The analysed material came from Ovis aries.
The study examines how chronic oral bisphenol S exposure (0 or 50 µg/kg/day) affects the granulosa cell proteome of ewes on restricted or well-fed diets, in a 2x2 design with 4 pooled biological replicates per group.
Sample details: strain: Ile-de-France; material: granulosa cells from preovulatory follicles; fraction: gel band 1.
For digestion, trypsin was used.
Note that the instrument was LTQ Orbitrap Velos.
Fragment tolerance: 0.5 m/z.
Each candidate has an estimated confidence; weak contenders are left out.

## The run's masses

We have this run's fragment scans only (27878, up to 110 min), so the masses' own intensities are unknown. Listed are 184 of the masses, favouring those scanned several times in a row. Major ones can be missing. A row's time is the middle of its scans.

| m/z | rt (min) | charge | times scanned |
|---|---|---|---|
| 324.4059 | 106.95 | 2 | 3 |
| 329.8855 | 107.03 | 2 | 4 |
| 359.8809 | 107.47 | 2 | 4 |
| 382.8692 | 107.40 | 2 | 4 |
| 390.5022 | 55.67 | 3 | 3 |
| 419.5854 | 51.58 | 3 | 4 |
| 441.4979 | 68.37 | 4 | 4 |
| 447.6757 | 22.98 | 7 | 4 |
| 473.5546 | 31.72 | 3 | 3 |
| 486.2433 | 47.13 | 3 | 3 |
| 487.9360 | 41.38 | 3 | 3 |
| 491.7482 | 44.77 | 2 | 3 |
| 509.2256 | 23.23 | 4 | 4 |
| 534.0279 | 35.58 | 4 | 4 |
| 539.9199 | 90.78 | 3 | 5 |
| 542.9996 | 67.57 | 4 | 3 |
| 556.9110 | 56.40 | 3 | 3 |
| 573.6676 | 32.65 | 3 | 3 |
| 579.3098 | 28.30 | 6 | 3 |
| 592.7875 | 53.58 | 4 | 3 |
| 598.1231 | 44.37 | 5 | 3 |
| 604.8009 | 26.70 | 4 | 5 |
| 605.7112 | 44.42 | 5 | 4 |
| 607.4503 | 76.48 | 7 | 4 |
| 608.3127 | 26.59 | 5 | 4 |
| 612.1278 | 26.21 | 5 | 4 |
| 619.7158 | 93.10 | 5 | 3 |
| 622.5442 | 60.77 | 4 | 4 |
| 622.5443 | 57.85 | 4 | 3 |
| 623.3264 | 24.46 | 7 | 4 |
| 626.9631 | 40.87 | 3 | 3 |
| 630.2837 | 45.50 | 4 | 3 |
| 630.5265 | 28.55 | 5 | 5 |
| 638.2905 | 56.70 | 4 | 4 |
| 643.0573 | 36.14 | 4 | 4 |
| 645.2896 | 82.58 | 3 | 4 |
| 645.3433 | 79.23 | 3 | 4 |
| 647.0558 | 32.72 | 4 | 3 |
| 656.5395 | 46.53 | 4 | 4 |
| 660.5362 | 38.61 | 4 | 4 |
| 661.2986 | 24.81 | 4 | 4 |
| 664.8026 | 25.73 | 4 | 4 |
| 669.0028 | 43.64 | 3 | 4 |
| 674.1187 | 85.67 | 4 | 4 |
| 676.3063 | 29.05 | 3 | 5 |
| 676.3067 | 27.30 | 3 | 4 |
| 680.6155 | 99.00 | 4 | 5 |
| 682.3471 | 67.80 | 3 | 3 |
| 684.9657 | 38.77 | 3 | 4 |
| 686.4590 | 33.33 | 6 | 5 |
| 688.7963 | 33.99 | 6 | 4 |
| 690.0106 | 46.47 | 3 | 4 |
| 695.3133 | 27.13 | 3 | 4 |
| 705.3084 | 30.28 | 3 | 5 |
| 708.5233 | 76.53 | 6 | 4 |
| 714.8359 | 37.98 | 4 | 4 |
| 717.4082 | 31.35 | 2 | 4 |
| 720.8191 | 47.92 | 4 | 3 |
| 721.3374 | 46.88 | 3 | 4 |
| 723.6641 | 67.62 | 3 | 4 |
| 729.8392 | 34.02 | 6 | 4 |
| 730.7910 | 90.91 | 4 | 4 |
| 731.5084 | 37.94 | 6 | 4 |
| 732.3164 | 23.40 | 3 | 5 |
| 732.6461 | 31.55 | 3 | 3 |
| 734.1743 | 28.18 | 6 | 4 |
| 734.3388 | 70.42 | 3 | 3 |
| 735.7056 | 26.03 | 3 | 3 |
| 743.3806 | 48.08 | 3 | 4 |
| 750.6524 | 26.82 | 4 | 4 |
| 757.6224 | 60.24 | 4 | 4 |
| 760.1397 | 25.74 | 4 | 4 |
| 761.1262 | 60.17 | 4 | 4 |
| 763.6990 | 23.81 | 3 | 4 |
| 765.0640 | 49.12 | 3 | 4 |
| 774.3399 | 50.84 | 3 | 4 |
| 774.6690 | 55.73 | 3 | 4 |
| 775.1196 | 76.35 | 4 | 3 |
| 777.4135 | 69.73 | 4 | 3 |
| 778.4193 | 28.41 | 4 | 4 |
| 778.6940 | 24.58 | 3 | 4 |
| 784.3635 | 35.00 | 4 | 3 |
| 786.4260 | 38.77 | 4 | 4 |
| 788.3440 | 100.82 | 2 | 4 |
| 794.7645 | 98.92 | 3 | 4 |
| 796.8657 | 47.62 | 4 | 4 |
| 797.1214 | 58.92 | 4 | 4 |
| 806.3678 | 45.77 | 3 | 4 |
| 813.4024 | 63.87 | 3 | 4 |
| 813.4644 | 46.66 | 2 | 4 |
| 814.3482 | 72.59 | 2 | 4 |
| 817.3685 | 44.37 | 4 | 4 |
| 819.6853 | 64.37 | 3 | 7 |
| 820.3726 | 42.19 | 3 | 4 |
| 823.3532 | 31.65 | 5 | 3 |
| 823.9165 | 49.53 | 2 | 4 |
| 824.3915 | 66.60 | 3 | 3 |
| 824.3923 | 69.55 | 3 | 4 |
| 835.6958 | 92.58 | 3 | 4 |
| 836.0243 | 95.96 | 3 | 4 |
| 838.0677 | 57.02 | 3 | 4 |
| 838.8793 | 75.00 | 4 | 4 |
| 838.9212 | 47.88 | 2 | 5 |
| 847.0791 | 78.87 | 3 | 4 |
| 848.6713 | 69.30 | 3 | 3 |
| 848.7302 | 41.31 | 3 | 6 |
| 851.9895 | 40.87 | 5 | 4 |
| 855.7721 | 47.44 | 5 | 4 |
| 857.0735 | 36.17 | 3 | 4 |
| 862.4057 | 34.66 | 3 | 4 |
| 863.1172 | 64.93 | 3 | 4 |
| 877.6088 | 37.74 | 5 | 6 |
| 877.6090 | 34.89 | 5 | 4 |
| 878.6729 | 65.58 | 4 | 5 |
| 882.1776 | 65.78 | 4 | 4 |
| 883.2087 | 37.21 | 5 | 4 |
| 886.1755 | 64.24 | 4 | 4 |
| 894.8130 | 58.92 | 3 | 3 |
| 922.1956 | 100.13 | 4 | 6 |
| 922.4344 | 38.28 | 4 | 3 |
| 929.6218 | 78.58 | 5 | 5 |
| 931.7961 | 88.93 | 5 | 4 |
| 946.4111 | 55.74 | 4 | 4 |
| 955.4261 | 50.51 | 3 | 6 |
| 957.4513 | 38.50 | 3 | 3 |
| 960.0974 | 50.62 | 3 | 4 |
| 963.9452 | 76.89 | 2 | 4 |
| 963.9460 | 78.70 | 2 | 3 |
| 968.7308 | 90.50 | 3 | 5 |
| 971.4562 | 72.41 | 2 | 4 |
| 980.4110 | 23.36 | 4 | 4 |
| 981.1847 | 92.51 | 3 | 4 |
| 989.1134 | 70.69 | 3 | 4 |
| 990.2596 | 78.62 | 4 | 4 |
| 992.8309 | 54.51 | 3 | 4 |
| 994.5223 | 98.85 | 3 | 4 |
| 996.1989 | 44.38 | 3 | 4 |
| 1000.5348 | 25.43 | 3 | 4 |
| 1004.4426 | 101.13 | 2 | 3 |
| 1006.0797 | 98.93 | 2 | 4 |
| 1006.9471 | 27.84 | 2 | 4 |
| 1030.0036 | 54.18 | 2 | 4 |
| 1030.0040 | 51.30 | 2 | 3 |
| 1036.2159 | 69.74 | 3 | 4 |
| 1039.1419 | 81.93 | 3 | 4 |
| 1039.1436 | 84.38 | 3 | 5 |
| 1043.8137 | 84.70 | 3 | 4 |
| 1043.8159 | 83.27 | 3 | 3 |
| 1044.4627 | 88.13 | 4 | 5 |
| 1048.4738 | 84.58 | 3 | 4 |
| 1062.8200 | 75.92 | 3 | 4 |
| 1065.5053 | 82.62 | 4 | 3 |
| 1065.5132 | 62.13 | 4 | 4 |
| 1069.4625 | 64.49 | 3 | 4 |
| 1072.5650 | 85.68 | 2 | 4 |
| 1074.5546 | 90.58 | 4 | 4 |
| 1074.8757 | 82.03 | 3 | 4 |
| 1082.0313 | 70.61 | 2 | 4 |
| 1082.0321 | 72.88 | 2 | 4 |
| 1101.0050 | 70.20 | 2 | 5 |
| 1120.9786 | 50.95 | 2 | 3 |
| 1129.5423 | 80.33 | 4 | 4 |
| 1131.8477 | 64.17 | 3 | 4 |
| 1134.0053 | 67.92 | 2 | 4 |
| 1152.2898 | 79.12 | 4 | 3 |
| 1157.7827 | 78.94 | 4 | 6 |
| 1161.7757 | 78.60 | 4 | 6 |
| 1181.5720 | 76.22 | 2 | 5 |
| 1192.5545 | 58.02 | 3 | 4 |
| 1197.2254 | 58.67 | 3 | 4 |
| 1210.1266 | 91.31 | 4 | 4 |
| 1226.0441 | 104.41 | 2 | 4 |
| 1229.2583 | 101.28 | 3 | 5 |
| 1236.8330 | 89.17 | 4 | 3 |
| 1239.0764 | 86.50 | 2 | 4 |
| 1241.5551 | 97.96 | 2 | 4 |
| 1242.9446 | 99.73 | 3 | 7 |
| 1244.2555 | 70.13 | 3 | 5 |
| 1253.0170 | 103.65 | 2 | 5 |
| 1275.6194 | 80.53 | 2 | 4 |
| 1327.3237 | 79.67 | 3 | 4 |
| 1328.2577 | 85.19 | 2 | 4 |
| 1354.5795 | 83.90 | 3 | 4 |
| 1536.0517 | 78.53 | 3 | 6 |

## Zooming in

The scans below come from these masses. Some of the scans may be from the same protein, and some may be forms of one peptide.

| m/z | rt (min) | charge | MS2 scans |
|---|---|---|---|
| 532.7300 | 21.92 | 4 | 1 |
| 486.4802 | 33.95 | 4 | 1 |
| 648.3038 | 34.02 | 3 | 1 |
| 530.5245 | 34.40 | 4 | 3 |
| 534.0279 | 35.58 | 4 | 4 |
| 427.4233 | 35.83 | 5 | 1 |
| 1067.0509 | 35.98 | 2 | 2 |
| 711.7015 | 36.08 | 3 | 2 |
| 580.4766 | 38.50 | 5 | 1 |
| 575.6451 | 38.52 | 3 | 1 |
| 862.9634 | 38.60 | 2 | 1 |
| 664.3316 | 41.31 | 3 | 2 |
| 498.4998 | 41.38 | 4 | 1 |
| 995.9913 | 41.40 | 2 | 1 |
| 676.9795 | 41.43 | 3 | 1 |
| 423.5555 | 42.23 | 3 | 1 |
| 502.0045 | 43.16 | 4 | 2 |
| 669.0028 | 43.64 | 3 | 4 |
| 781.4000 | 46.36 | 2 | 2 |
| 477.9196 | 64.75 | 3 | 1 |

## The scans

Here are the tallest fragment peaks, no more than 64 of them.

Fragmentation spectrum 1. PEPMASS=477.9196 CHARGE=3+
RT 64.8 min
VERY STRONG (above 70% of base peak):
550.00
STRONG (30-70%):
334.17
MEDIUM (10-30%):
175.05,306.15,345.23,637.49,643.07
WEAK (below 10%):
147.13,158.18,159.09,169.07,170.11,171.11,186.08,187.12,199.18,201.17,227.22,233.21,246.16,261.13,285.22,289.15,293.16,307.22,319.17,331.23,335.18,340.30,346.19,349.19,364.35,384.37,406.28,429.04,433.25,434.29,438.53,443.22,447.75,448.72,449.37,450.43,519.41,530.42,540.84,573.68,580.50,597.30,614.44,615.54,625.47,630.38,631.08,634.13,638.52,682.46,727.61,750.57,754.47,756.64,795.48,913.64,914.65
Identified fragments: {"175.05": "y1", "246.16": "y2", "345.23": "y3", "637.49": "y5", "319.17": "y5^2", "750.57": "y6", "913.64": "y7", "550.00": "y9^2", "643.07": "y10^2", "334.17": "b2", "682.46": "b5", "795.48": "b6", "306.15": "a2", "638.52": "y5 isotope", "914.65": "y7 isotope"}
Top candidate: FWGKYLYEVAR
Confidence: very high, 99%
Could also be: -
Source protein: Albumin (ALB, P14639)

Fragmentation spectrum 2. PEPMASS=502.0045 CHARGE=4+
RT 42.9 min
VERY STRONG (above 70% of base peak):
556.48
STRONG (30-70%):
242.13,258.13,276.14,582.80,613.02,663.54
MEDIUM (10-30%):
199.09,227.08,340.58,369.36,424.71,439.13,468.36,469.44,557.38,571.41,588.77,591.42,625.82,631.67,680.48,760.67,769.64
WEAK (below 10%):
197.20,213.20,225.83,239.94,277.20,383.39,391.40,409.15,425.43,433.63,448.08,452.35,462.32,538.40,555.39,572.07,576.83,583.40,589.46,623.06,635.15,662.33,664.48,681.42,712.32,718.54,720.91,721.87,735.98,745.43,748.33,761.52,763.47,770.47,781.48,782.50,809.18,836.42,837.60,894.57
Identified fragments: {"276.14": "y2", "462.32": "y4", "369.36": "y6^2", "556.48": "y9^2", "613.02": "y10^2", "663.54": "y11^2", "720.91": "y12^2", "769.64": "y13^2", "588.77": "y15^3", "631.67": "y16^3", "242.13": "b2", "468.36": "b4", "680.48": "b6", "340.58": "b6^2", "781.48": "b7", "894.57": "b8", "448.08": "b8^2", "258.13": "y2-H2O", "662.33": "b6-H2O", "681.42": "b6 isotope", "782.50": "b7 isotope"}
Top candidate: LKPEPDTLC[Propionamide]AEFKADEK
Confidence: high, 90%
Could also be: -
Source protein: Albumin (ALB, P14639)

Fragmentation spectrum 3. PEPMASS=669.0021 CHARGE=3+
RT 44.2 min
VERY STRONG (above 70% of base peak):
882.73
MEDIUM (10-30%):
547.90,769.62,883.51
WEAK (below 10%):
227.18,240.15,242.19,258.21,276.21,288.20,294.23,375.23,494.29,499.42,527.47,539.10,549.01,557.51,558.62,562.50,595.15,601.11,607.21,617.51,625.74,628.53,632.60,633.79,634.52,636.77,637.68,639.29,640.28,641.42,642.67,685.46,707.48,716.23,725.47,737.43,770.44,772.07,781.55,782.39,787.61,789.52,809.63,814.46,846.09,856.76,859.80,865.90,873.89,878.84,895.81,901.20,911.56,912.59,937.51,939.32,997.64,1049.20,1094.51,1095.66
Identified fragments: -
Top candidate: unknown

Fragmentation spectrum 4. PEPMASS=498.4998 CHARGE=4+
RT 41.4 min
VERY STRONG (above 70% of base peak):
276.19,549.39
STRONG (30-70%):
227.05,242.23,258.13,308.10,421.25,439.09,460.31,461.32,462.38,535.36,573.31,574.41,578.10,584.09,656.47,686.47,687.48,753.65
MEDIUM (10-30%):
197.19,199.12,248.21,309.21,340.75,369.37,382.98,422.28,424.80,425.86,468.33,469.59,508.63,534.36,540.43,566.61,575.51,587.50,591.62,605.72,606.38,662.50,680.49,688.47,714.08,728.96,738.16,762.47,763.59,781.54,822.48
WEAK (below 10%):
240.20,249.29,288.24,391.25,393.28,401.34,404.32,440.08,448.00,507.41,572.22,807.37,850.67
Compared with scan 2, the neutral mass is about 14.02 Da lighter. Recurring here: that scan's b2, b4, b6, b6^2, b7, b8^2, y2 and y6^2. Moved by the same mass, divided by the ion's charge: that scan's y9^2 to 549.39, y10^2 to 605.72, y11^2 to 656.47, y12^2 to 714.08, y13^2 to 762.47.
Identified fragments: {"276.19": "y2", "391.25": "y3", "369.37": "y6^2", "469.59": "y8^2", "549.39": "y9^2", "605.72": "y10^2", "656.47": "y11^2", "714.08": "y12^2", "762.47": "y13^2", "584.09": "y15^3", "242.23": "b2", "468.33": "b4", "680.49": "b6", "340.75": "b6^2", "781.54": "b7", "448.00": "b8^2"}
Top candidate: LKPEPDTLC[Carbamidomethyl]AEFKADEK
Confidence: very high, 99%
Could also be: -
Source protein: Albumin (ALB, P14639)

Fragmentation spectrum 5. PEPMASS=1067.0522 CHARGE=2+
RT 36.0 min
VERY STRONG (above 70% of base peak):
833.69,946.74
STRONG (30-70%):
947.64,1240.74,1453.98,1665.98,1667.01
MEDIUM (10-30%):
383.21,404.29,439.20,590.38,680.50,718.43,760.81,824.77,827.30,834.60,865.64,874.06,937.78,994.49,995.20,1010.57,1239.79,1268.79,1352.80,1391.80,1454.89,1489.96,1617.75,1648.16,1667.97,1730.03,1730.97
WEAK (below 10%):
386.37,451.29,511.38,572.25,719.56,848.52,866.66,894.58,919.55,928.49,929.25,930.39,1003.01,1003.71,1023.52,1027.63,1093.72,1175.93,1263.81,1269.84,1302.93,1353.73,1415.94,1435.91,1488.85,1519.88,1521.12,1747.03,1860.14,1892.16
Against scan 2, the neutral mass is about 128.10 Da heavier. Recurring here: that scan's b6 and b8. Shifted by that mass, divided by the ion's charge: that scan's y2 to 404.29 (y3 here), y4 to 590.38 (y5 here), y13^2 to 833.69 (y14^2 here).
Identified fragments: {"404.29": "y3", "590.38": "y5", "865.64": "y7", "1239.79": "y10", "1352.80": "y11", "1453.98": "y12", "1665.98": "y14", "833.69": "y14^2", "1892.16": "y16", "946.74": "y16^2", "1010.57": "y17^2", "680.50": "b6", "894.58": "b8", "1268.79": "b11", "1415.94": "b12", "1730.03": "b15", "386.37": "y3-H2O", "848.52": "y7-NH3", "1435.91": "y12-H2O", "824.77": "y14-H2O^2", "937.78": "y16-H2O^2", "451.29": "b4-NH3", "1240.74": "a11", "718.43": "y6 or y12-H2O^2", "1269.84": "b11 isotope", "1353.73": "y11 isotope", "1454.89": "y12 isotope", "1667.01": "y14 isotope", "1730.97": "b15 isotope"}
Top candidate: LKPEPDTLC[Propionamide]AEFKADEKK
Confidence: moderate, 75%
Could also be: -
Source protein: Albumin (ALB, P14639), if the peptide is right

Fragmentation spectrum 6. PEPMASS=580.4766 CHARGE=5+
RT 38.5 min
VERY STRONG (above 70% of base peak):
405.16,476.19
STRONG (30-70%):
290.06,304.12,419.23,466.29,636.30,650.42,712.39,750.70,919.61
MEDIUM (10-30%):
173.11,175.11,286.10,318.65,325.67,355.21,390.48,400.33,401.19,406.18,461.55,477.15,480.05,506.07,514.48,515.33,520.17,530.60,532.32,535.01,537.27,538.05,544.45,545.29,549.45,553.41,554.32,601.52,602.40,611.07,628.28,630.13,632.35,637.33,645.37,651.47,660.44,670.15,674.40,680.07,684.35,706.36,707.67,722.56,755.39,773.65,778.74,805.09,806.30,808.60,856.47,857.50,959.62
Identified fragments: {"175.11": "y1", "290.06": "y2", "405.16": "y3", "476.19": "y4", "636.30": "y5", "318.65": "y5^2", "712.39": "b18^3 or b12^2", "406.18": "y3 isotope", "477.15": "y4 isotope", "637.33": "y5 isotope"}
Top candidate: IVTDLTKVHKEC[Carbamidomethyl]C[Propionamide]HGDLLEC[Carbamidomethyl]ADDR
Confidence: very low, 15%
Could also be: LVTDLTKVHKEC[Carbamidomethyl]C[Propionamide]HGDLLEC[Carbamidomethyl]ADDR, very low, 15%
The sequence fits with Ile and with Leu.
Source protein: Albumin (ALB, P14639), if the peptide is right

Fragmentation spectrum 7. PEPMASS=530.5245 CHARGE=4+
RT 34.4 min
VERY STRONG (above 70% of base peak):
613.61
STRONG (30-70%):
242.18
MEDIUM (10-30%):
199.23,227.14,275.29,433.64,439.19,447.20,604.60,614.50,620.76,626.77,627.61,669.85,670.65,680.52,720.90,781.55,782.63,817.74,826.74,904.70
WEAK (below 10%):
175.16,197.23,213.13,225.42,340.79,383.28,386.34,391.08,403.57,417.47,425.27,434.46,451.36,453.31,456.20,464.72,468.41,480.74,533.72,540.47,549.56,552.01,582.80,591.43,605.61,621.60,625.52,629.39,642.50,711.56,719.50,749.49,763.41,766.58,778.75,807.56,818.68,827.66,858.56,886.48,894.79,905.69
Compared with scan 4, this peptide measures about 128.10 Da heavier. Recurring here: that scan's b2, b4, b6 and b7. Moved by the same mass, divided by the ion's charge: scan 4's y6^2 to 433.64 (y7^2 here), y9^2 to 613.61 (y10^2 here), y13^2 to 826.74 (y14^2 here), y15^3 to 626.77 (y16^3 here).
Identified fragments: {"275.29": "y2", "433.64": "y7^2", "613.61": "y10^2", "447.20": "y11^3", "826.74": "y14^2", "626.77": "y16^3", "242.18": "b2", "468.41": "b4", "680.52": "b6", "781.55": "b7", "858.56": "b15^2", "386.34": "y3-H2O", "604.60": "y10-H2O^2", "451.36": "b4-NH3", "763.41": "b7-H2O", "782.63": "b7 isotope"}
Top candidate: LKPEPDTLC[Carbamidomethyl]AEFKADEKK
Confidence: very high, 99%
Could also be: -
Source protein: Albumin (ALB, P14639)

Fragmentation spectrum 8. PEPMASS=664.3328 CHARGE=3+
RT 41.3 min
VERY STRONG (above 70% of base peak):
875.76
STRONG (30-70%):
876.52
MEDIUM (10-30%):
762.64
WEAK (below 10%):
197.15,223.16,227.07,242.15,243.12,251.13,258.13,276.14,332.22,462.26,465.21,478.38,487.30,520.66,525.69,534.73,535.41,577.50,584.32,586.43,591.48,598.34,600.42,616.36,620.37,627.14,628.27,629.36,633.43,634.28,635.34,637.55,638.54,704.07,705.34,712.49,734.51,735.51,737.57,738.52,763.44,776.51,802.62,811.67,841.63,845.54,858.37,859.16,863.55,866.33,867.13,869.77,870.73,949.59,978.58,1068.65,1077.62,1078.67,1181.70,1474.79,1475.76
Same neutral mass as scan 4, in a different charge state and at about the same time. Shared peaks include scan 4's b2, y2 and y13^2.
Identified fragments: {"276.14": "y2", "762.64": "y13^2", "875.76": "y15^2", "242.15": "b2", "858.37": "b15^2", "258.13": "y2-H2O"}
Top candidate: LKPEPDTLC[Carbamidomethyl]AEFKADEK
Confidence: high, 90%
Could also be: -
Source protein: Albumin (ALB, P14639)

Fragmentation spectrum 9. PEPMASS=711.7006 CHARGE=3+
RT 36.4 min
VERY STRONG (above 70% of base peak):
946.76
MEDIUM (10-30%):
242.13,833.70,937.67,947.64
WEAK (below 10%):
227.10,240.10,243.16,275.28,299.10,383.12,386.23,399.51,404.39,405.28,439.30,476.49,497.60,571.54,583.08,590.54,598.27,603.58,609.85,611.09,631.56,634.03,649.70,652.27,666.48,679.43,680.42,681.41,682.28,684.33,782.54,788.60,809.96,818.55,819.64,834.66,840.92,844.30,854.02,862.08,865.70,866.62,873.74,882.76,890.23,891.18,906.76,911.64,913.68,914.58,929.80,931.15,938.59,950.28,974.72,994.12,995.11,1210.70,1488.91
Identified fragments: {"275.28": "y2", "404.39": "y3", "833.70": "y14^2", "946.76": "y16^2", "631.56": "y16^3", "242.13": "b2", "680.42": "b6", "929.80": "b16^2", "994.12": "b17^2", "386.23": "y3-H2O", "937.67": "y16-H2O^2", "681.41": "b6 isotope"}
Top candidate: LKPEPDTLC[Propionamide]AEFKADEKK
Confidence: very low, 35%
Could also be: -
Source protein: Albumin (ALB, P14639), if the peptide is right

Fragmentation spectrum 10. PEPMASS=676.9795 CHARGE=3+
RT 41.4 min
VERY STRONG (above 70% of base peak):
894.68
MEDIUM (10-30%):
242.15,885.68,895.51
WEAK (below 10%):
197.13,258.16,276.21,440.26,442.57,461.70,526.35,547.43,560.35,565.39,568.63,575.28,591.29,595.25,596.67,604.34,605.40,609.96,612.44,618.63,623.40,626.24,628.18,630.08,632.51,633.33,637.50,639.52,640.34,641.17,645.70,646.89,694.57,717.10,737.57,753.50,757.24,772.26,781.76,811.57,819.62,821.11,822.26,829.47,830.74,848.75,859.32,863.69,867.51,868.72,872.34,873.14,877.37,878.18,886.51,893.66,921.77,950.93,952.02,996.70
Identified fragments: -
Top candidate: none found

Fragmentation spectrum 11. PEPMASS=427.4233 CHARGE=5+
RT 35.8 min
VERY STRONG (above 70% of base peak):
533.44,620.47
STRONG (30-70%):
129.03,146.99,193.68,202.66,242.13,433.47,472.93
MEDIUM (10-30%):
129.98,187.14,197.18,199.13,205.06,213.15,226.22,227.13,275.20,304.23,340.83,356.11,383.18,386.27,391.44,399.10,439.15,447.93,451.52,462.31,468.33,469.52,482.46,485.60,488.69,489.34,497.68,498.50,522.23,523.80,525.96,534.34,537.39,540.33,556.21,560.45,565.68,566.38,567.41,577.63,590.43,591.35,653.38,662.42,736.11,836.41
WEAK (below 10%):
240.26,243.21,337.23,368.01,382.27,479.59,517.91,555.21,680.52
Relative to scan 7, this peptide measures about 14.01 Da heavier. The peaks in common include scan 7's b2, b4, y2 and y7^2. Shifted by that mass, divided by the ion's charge: that scan's y10^2 to 620.47.
Identified fragments: {"146.99": "y1", "275.20": "y2", "202.66": "y3^2", "590.43": "y5", "433.47": "y7^2", "533.44": "y9^2", "620.47": "y10^2", "242.13": "b2", "468.33": "b4", "340.83": "b6^2", "391.44": "b7^2", "447.93": "b8^2", "129.03": "y1-H2O", "386.27": "y3-H2O"}
Top candidate: LKPEPDTLC[Propionamide]AEFKADEKK
Confidence: high, 90%
Could also be: -
Source protein: Albumin (ALB, P14639)

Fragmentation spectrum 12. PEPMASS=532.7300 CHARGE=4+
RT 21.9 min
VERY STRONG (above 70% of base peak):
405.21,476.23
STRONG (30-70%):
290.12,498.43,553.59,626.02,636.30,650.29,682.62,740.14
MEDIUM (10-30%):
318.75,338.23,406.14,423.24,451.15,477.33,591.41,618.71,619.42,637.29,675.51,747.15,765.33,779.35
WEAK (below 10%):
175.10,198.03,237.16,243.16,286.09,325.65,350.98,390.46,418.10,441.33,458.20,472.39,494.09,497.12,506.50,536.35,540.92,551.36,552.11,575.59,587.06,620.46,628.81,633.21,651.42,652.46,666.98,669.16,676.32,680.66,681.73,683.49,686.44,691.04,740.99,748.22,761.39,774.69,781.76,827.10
Identified fragments: {"175.10": "y1", "290.12": "y2", "405.21": "y3", "476.23": "y4", "636.30": "y5", "318.75": "y5^2", "765.33": "y6", "553.59": "y9^2", "237.16": "b2", "626.02": "b10^2", "682.62": "b11^2", "747.15": "b12^2", "498.43": "b12^3", "458.20": "y4-H2O", "650.29": "b5-H2O or y11^2", "406.14": "y3 isotope", "477.33": "y4 isotope", "637.29": "y5 isotope"}
Top candidate: VHKEC[Propionamide]C[Carbamidomethyl]HGDLLEC[Carbamidomethyl]ADDR
Confidence: low, 60%
Could also be: -
Source protein: Albumin (ALB, P14639), if the peptide is right

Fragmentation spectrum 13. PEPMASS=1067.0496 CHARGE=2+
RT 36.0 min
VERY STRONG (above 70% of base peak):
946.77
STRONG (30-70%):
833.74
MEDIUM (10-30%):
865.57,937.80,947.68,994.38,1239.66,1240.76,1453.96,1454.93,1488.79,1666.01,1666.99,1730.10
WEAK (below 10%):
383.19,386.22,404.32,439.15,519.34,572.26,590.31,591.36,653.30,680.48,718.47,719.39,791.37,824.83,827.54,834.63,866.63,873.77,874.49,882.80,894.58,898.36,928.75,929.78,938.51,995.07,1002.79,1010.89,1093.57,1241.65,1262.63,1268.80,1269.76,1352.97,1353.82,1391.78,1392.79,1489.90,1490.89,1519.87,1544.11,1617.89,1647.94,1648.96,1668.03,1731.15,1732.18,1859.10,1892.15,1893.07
Compared with scan 2, the neutral mass is about 128.10 Da heavier. The peaks in common include scan 2's b6 and b8. Moved by the same mass, divided by the ion's charge: scan 2's y2 to 404.32 (y3 here), y4 to 590.31 (y5 here), y13^2 to 833.74 (y14^2 here).
Identified fragments: {"404.32": "y3", "519.34": "y4", "590.31": "y5", "718.47": "y6", "865.57": "y7", "1239.66": "y10", "1352.97": "y11", "1453.96": "y12", "1666.01": "y14", "833.74": "y14^2", "1892.15": "y16", "946.77": "y16^2", "1010.89": "y17^2", "680.48": "b6", "894.58": "b8", "1268.80": "b11", "1730.10": "b15", "1859.10": "b16", "386.22": "y3-H2O", "572.26": "y5-H2O", "1647.94": "y14-H2O", "937.80": "y16-H2O^2", "994.38": "y8 or b17^2", "1240.76": "y10 isotope", "1353.82": "y11 isotope", "1454.93": "y12 isotope", "1666.99": "y14 isotope", "1731.15": "b15 isotope", "1893.07": "y16 isotope"}
Top candidate: LKPEPDTLC[Propionamide]AEFKADEKK
Confidence: moderate, 70%
Could also be: -
Source protein: Albumin (ALB, P14639), if the peptide is right

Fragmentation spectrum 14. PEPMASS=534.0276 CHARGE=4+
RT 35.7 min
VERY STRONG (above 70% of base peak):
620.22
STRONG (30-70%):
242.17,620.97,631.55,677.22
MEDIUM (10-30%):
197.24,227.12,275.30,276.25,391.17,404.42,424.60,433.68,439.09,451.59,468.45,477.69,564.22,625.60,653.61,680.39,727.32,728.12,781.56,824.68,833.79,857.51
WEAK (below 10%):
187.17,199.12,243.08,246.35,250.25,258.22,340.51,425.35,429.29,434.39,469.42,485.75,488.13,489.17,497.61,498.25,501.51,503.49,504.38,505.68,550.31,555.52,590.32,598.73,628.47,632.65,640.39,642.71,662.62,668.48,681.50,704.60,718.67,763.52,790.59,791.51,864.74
Same neutral mass as scan 11, in a different charge state and at about the same time. The peaks in common include scan 11's b2, b4, y2, y5 and y10^2.
Identified fragments: {"275.30": "y2", "404.42": "y3", "590.32": "y5", "620.22": "y10^2", "677.22": "y11^2", "727.32": "y12^2", "833.79": "y14^2", "631.55": "y16^3", "242.17": "b2", "468.45": "b4", "680.39": "b6", "781.56": "b7", "258.22": "y2-NH3", "718.67": "y6 or y12-H2O^2", "681.50": "b6 isotope"}
Top candidate: LKPEPDTLC[Propionamide]AEFKADEKK
Confidence: moderate, 70%
Could also be: -
Source protein: Albumin (ALB, P14639), if the peptide is right

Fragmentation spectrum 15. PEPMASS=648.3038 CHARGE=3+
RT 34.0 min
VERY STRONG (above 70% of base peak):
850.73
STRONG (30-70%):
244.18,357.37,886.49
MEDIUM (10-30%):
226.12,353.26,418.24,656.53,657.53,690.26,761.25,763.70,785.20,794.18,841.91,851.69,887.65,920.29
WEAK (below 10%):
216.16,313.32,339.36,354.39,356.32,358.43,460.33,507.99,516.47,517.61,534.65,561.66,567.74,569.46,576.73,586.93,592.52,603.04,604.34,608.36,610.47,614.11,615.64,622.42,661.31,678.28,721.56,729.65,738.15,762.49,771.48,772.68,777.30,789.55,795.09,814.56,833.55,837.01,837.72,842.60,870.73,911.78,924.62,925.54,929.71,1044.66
Identified fragments: {"357.37": "y3", "569.46": "y5", "656.53": "y6", "771.48": "y7", "886.49": "y8", "507.99": "y9^2", "576.73": "y10^2", "690.26": "y12^2", "763.70": "y13^2", "418.24": "b3", "678.28": "b5", "353.26": "b8^3", "586.93": "b9^2", "794.18": "b13^2", "339.36": "y3-H2O", "226.12": "b2-H2O", "661.31": "b5-NH3", "216.16": "a2", "244.18": "b2 or y2", "850.73": "y14^2 or b14^2", "358.43": "y3 isotope", "657.53": "y6 isotope", "887.65": "y8 isotope"}
Top candidate: NEC[Propionamide]FLNHKDDSPDLPK
Confidence: moderate, 70%
Could also be: -
Source protein: Albumin (ALB, P14639), if the peptide is right

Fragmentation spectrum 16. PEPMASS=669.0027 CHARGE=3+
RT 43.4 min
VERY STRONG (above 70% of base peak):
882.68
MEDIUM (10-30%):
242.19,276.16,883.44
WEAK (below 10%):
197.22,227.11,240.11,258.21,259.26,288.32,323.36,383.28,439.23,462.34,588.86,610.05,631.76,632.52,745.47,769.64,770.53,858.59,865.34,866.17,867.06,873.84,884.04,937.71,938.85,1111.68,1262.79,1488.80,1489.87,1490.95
Identified fragments: {"276.16": "y2", "769.64": "y13^2", "882.68": "y15^2", "588.86": "y15^3", "242.19": "b2", "865.34": "b15^2", "258.21": "y2-H2O"}
Top candidate: LKPEPDTLC[Propionamide]AEFKADEK
Confidence: low, 40%
Could also be: -
Source protein: Albumin (ALB, P14639), if the peptide is right

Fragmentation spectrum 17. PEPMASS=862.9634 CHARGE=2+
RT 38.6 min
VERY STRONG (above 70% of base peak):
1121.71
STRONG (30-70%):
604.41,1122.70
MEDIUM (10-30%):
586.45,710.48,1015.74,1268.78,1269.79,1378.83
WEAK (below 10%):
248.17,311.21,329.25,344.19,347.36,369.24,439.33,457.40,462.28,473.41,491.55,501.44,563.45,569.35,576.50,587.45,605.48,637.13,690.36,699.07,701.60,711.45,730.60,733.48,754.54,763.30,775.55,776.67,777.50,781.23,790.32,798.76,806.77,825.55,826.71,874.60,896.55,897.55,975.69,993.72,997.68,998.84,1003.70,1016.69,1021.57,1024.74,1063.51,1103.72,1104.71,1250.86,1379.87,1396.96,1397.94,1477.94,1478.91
Identified fragments: {"248.17": "y2", "347.36": "y3", "462.28": "y4", "563.45": "y5", "710.48": "y6", "825.55": "y7", "896.55": "y8", "1024.74": "y9", "1121.71": "y10", "1268.78": "y11", "1396.96": "y12", "699.07": "y12^2", "329.25": "b3", "457.40": "b4", "604.41": "b5", "701.60": "b6", "1015.74": "b9", "1378.83": "b12", "1477.94": "b13", "1103.72": "y10-H2O", "311.21": "b3-H2O", "439.33": "b4-H2O", "586.45": "b5-H2O", "997.68": "b9-H2O", "576.50": "a5", "605.48": "b5 isotope", "711.45": "y6 isotope", "826.71": "y7 isotope", "897.55": "y8 isotope", "1016.69": "b9 isotope", "1122.70": "y10 isotope", "1269.79": "y11 isotope", "1397.94": "y12 isotope"}
Top candidate: LSQKFPKADFTDVTK
Confidence: very high, 99%
Could also be: -
Source protein: Albumin (ALB, P14639)

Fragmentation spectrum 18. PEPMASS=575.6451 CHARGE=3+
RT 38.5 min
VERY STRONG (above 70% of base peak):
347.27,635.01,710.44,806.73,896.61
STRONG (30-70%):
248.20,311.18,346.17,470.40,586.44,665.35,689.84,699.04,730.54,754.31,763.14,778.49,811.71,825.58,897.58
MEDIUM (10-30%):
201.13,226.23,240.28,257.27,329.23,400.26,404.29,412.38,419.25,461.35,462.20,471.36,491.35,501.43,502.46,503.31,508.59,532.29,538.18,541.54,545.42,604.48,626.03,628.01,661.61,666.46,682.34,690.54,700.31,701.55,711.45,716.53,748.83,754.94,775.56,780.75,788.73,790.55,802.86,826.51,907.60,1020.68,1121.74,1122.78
The same neutral mass as scan 17, in a different charge state and at about the same time. Shared peaks include that scan's y2, y3, y4, y6, y7, y8, y10 and y12^2.
Identified fragments: {"248.20": "y2", "347.27": "y3", "462.20": "y4", "710.44": "y6", "825.58": "y7", "896.61": "y8", "1121.74": "y10", "635.01": "y11^2", "699.04": "y12^2", "763.14": "y13^2", "806.73": "y14^2", "538.18": "y14^3", "201.13": "b2", "329.23": "b3", "604.48": "b5", "508.59": "b9^2", "689.84": "b12^2", "545.42": "y5-H2O", "311.18": "b3-H2O", "586.44": "b5-H2O", "730.54": "b13-H2O^2", "711.45": "y6 isotope", "826.51": "y7 isotope", "897.58": "y8 isotope"}
Top candidate: LSQKFPKADFTDVTK
Confidence: very high, 99%
Could also be: -
Source protein: Albumin (ALB, P14639)

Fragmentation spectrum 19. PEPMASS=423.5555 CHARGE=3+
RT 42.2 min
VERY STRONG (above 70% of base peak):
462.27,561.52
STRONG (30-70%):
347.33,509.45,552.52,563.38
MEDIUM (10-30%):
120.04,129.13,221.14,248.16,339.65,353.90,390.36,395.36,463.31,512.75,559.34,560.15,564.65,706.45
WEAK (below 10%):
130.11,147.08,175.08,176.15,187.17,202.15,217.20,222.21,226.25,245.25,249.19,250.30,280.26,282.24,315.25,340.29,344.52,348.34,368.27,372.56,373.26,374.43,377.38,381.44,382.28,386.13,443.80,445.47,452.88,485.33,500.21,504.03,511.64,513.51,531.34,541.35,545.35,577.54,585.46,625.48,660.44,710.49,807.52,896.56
Compared with scan 17, this peptide measures about 456.27 Da lighter. Shared peaks include that scan's y2, y3, y4, y5, y6 and y8. Shifted by that mass: that scan's b6 to 245.25 (b2 here), b9 to 559.34 (b5 here).
Identified fragments: {"147.08": "y1", "248.16": "y2", "347.33": "y3", "462.27": "y4", "563.38": "y5", "282.24": "y5^2", "710.49": "y6", "896.56": "y8", "512.75": "y9^2", "561.52": "y10^2", "245.25": "b2", "373.26": "b3", "187.17": "b3^2", "559.34": "b5", "280.26": "b5^2", "706.45": "b6", "353.90": "b6^2", "807.52": "b7", "129.13": "y1-H2O", "545.35": "y5-H2O", "504.03": "y9-H2O^2", "552.52": "y10-H2O^2", "541.35": "b5-H2O", "395.36": "b7-H2O^2", "217.20": "a2", "463.31": "y4 isotope"}
Top candidate: FPKADFTDVTK
Confidence: very high, 99%
Could also be: -
Source protein: Albumin (ALB, P14639)

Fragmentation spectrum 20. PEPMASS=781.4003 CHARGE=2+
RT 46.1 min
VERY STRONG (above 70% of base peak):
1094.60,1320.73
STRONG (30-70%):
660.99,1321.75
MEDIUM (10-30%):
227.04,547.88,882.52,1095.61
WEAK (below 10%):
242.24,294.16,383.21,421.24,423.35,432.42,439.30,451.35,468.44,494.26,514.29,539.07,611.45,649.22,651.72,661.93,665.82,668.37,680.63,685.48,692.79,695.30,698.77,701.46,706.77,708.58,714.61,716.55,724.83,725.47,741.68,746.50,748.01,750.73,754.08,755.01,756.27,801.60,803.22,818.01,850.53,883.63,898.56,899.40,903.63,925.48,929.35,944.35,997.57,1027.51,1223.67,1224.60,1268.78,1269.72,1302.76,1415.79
Compared with scan 2, the neutral mass is about 443.20 Da lighter. Recurring here: scan 2's b2, b4 and b6. Shifted by that mass, divided by the ion's charge: scan 2's y13^2 to 547.88 (y9^2 here).
Identified fragments: {"294.16": "y2", "494.26": "y4", "668.37": "y5", "882.52": "y7", "997.57": "y8", "1094.60": "y9", "547.88": "y9^2", "1223.67": "y10", "1320.73": "y11", "660.99": "y11^2", "242.24": "b2", "468.44": "b4", "680.63": "b6", "1268.78": "b11", "1415.79": "b12", "451.35": "b4-NH3", "883.63": "y7 isotope", "1095.61": "y9 isotope", "1269.72": "b11 isotope", "1321.75": "y11 isotope"}
Top candidate: LKPEPDTLC[Propionamide]AEFK
Confidence: high, 90%
Could also be: -
Source protein: Albumin (ALB, P14639)

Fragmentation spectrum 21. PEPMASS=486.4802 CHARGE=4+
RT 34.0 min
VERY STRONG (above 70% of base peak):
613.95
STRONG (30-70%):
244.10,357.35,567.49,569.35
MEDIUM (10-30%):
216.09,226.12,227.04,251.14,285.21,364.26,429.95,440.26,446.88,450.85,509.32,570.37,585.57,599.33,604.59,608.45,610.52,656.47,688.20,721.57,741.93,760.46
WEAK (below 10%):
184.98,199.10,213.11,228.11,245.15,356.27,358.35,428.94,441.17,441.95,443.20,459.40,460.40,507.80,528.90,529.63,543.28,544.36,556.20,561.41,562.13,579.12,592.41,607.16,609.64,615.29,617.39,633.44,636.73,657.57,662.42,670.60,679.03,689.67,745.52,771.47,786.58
Identified fragments: {"357.35": "y3", "569.35": "y5", "285.21": "y5^2", "656.47": "y6", "771.47": "y7", "507.80": "y9^2", "633.44": "y11^2", "610.52": "y15^3", "688.20": "b11^2", "216.09": "a2", "226.12": "b2-H2O or y2-H2O", "244.10": "y2 or b2", "529.63": "b8^2 or b13^3", "567.49": "y14^3 or b14^3", "358.35": "y3 isotope", "570.37": "y5 isotope", "657.57": "y6 isotope"}
Top candidate: NEC[Propionamide]FLNHKDDSPDLPK
Confidence: low, 60%
Could also be: -
Source protein: Albumin (ALB, P14639), if the peptide is right

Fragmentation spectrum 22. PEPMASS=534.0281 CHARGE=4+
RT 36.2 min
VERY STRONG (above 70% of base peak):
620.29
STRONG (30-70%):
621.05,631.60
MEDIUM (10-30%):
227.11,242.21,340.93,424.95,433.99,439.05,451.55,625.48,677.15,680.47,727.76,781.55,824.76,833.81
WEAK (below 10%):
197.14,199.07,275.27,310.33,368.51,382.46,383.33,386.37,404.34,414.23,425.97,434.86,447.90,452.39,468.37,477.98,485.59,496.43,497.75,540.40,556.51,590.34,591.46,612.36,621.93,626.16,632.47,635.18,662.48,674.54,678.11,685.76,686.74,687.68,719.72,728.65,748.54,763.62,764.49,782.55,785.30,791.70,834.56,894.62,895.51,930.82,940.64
Against scan 7, the neutral mass is about 14.01 Da heavier. The peaks in common include scan 7's b2, b4, b6, b7 and y2. Moved by the same mass, divided by the ion's charge: that scan's y10^2 to 620.29, y14^2 to 833.81, y16^3 to 631.60.
Identified fragments: {"275.27": "y2", "404.34": "y3", "590.34": "y5", "540.40": "y9^2", "620.29": "y10^2", "677.15": "y11^2", "727.76": "y12^2", "833.81": "y14^2", "631.60": "y16^3", "242.21": "b2", "468.37": "b4", "680.47": "b6", "340.93": "b6^2", "781.55": "b7", "894.62": "b8", "635.18": "b11^2", "824.76": "y14-H2O^2", "782.55": "b7 isotope", "895.51": "b8 isotope"}
Top candidate: LKPEPDTLC[Carbamidomethyl]AE[Methyl]FKADEKK
Confidence: low, 55%
Could also be: LKPEPDTLC[Carbamidomethyl]AEFK[Methyl]ADEKK, very low, 25%
The peaks do not settle the modification site.
Source protein: Albumin (ALB, P14639), if the peptide is right

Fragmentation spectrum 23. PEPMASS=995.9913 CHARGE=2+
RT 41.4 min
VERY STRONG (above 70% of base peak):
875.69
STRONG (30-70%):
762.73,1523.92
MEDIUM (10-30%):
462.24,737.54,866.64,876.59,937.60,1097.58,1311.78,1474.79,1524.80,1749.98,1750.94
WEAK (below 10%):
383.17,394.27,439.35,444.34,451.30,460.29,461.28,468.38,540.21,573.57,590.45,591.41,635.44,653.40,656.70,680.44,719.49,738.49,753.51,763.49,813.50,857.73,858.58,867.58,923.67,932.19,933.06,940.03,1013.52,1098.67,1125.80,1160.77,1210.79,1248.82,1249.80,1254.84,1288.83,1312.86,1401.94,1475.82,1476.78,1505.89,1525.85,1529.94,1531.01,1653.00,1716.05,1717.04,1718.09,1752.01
The same neutral mass as scan 4, in a different charge state and at about the same time. Shared peaks include scan 4's b4, b6, y11^2 and y13^2.
Identified fragments: {"462.24": "y4", "590.45": "y5", "737.54": "y6", "866.64": "y7", "937.60": "y8", "1097.58": "y9", "1210.79": "y10", "1311.78": "y11", "656.70": "y11^2", "1523.92": "y13", "762.73": "y13^2", "1653.00": "y14", "1749.98": "y15", "875.69": "y15^2", "468.38": "b4", "680.44": "b6", "1125.80": "b10", "1254.84": "b11", "1401.94": "b12", "1529.94": "b13", "1716.05": "b15", "444.34": "y4-H2O", "719.49": "y6-H2O", "1505.89": "y13-H2O", "451.30": "b4-NH3", "738.49": "y6 isotope", "867.58": "y7 isotope", "1098.67": "y9 isotope", "1312.86": "y11 isotope", "1524.80": "y13 isotope", "1717.04": "b15 isotope", "1750.94": "y15 isotope"}
Top candidate: LKPEPDTLC[Carbamidomethyl]AEFKADEK
Confidence: very high, 99%
Could also be: -
Source protein: Albumin (ALB, P14639)

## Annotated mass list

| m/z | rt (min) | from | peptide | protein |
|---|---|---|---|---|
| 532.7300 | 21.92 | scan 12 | VHKEC[Propionamide]C[Carbamidomethyl]HGDLLEC[Carbamidomethyl]ADDR (uncertain) | ALB, if the peptide is right |
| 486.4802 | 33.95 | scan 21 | NEC[Propionamide]FLNHKDDSPDLPK (uncertain) | ALB, if the peptide is right |
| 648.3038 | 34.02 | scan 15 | NEC[Propionamide]FLNHKDDSPDLPK (uncertain) | ALB, if the peptide is right |
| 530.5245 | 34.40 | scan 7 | LKPEPDTLC[Carbamidomethyl]AEFKADEKK | ALB |
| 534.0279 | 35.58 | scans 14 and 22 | LKPEPDTLC[Propionamide]AEFKADEKK (uncertain) | ALB, if the peptide is right |
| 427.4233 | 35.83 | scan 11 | LKPEPDTLC[Propionamide]AEFKADEKK | ALB |
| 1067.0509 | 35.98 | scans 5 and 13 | LKPEPDTLC[Propionamide]AEFKADEKK (uncertain) | ALB, if the peptide is right |
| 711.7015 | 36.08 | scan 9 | LKPEPDTLC[Propionamide]AEFKADEKK (only a guess) | ALB, if the peptide is right |
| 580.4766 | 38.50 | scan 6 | IVTDLTKVHKEC[Carbamidomethyl]C[Propionamide]HGDLLEC[Carbamidomethyl]ADDR (only a guess) | ALB, if the peptide is right |
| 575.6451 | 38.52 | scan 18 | LSQKFPKADFTDVTK | ALB |
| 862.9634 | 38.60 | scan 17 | LSQKFPKADFTDVTK | ALB |
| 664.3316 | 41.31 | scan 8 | LKPEPDTLC[Carbamidomethyl]AEFKADEK | ALB |
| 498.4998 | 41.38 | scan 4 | LKPEPDTLC[Carbamidomethyl]AEFKADEK | ALB |
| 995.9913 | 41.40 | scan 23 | LKPEPDTLC[Carbamidomethyl]AEFKADEK | ALB |
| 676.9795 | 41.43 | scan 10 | unknown | - |
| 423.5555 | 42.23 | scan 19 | FPKADFTDVTK | ALB |
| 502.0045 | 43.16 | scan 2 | LKPEPDTLC[Propionamide]AEFKADEK | ALB |
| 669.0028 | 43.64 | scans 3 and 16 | LKPEPDTLC[Propionamide]AEFKADEK (only a guess) | ALB, if the peptide is right |
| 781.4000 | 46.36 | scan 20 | LKPEPDTLC[Propionamide]AEFK | ALB |
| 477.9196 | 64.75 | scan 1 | FWGKYLYEVAR | ALB |

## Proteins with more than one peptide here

- Scans 1, 2, 4, 7, 8, 11, 17, 18, 19, 20 and 23: 6 peptides of Albumin (ALB, P14639). These scans cover residues 139-167 and 242-256 of its 607 residues. Scans 5, 6, 9, 12, 13, 14, 15, 16, 21 and 22 may belong here too.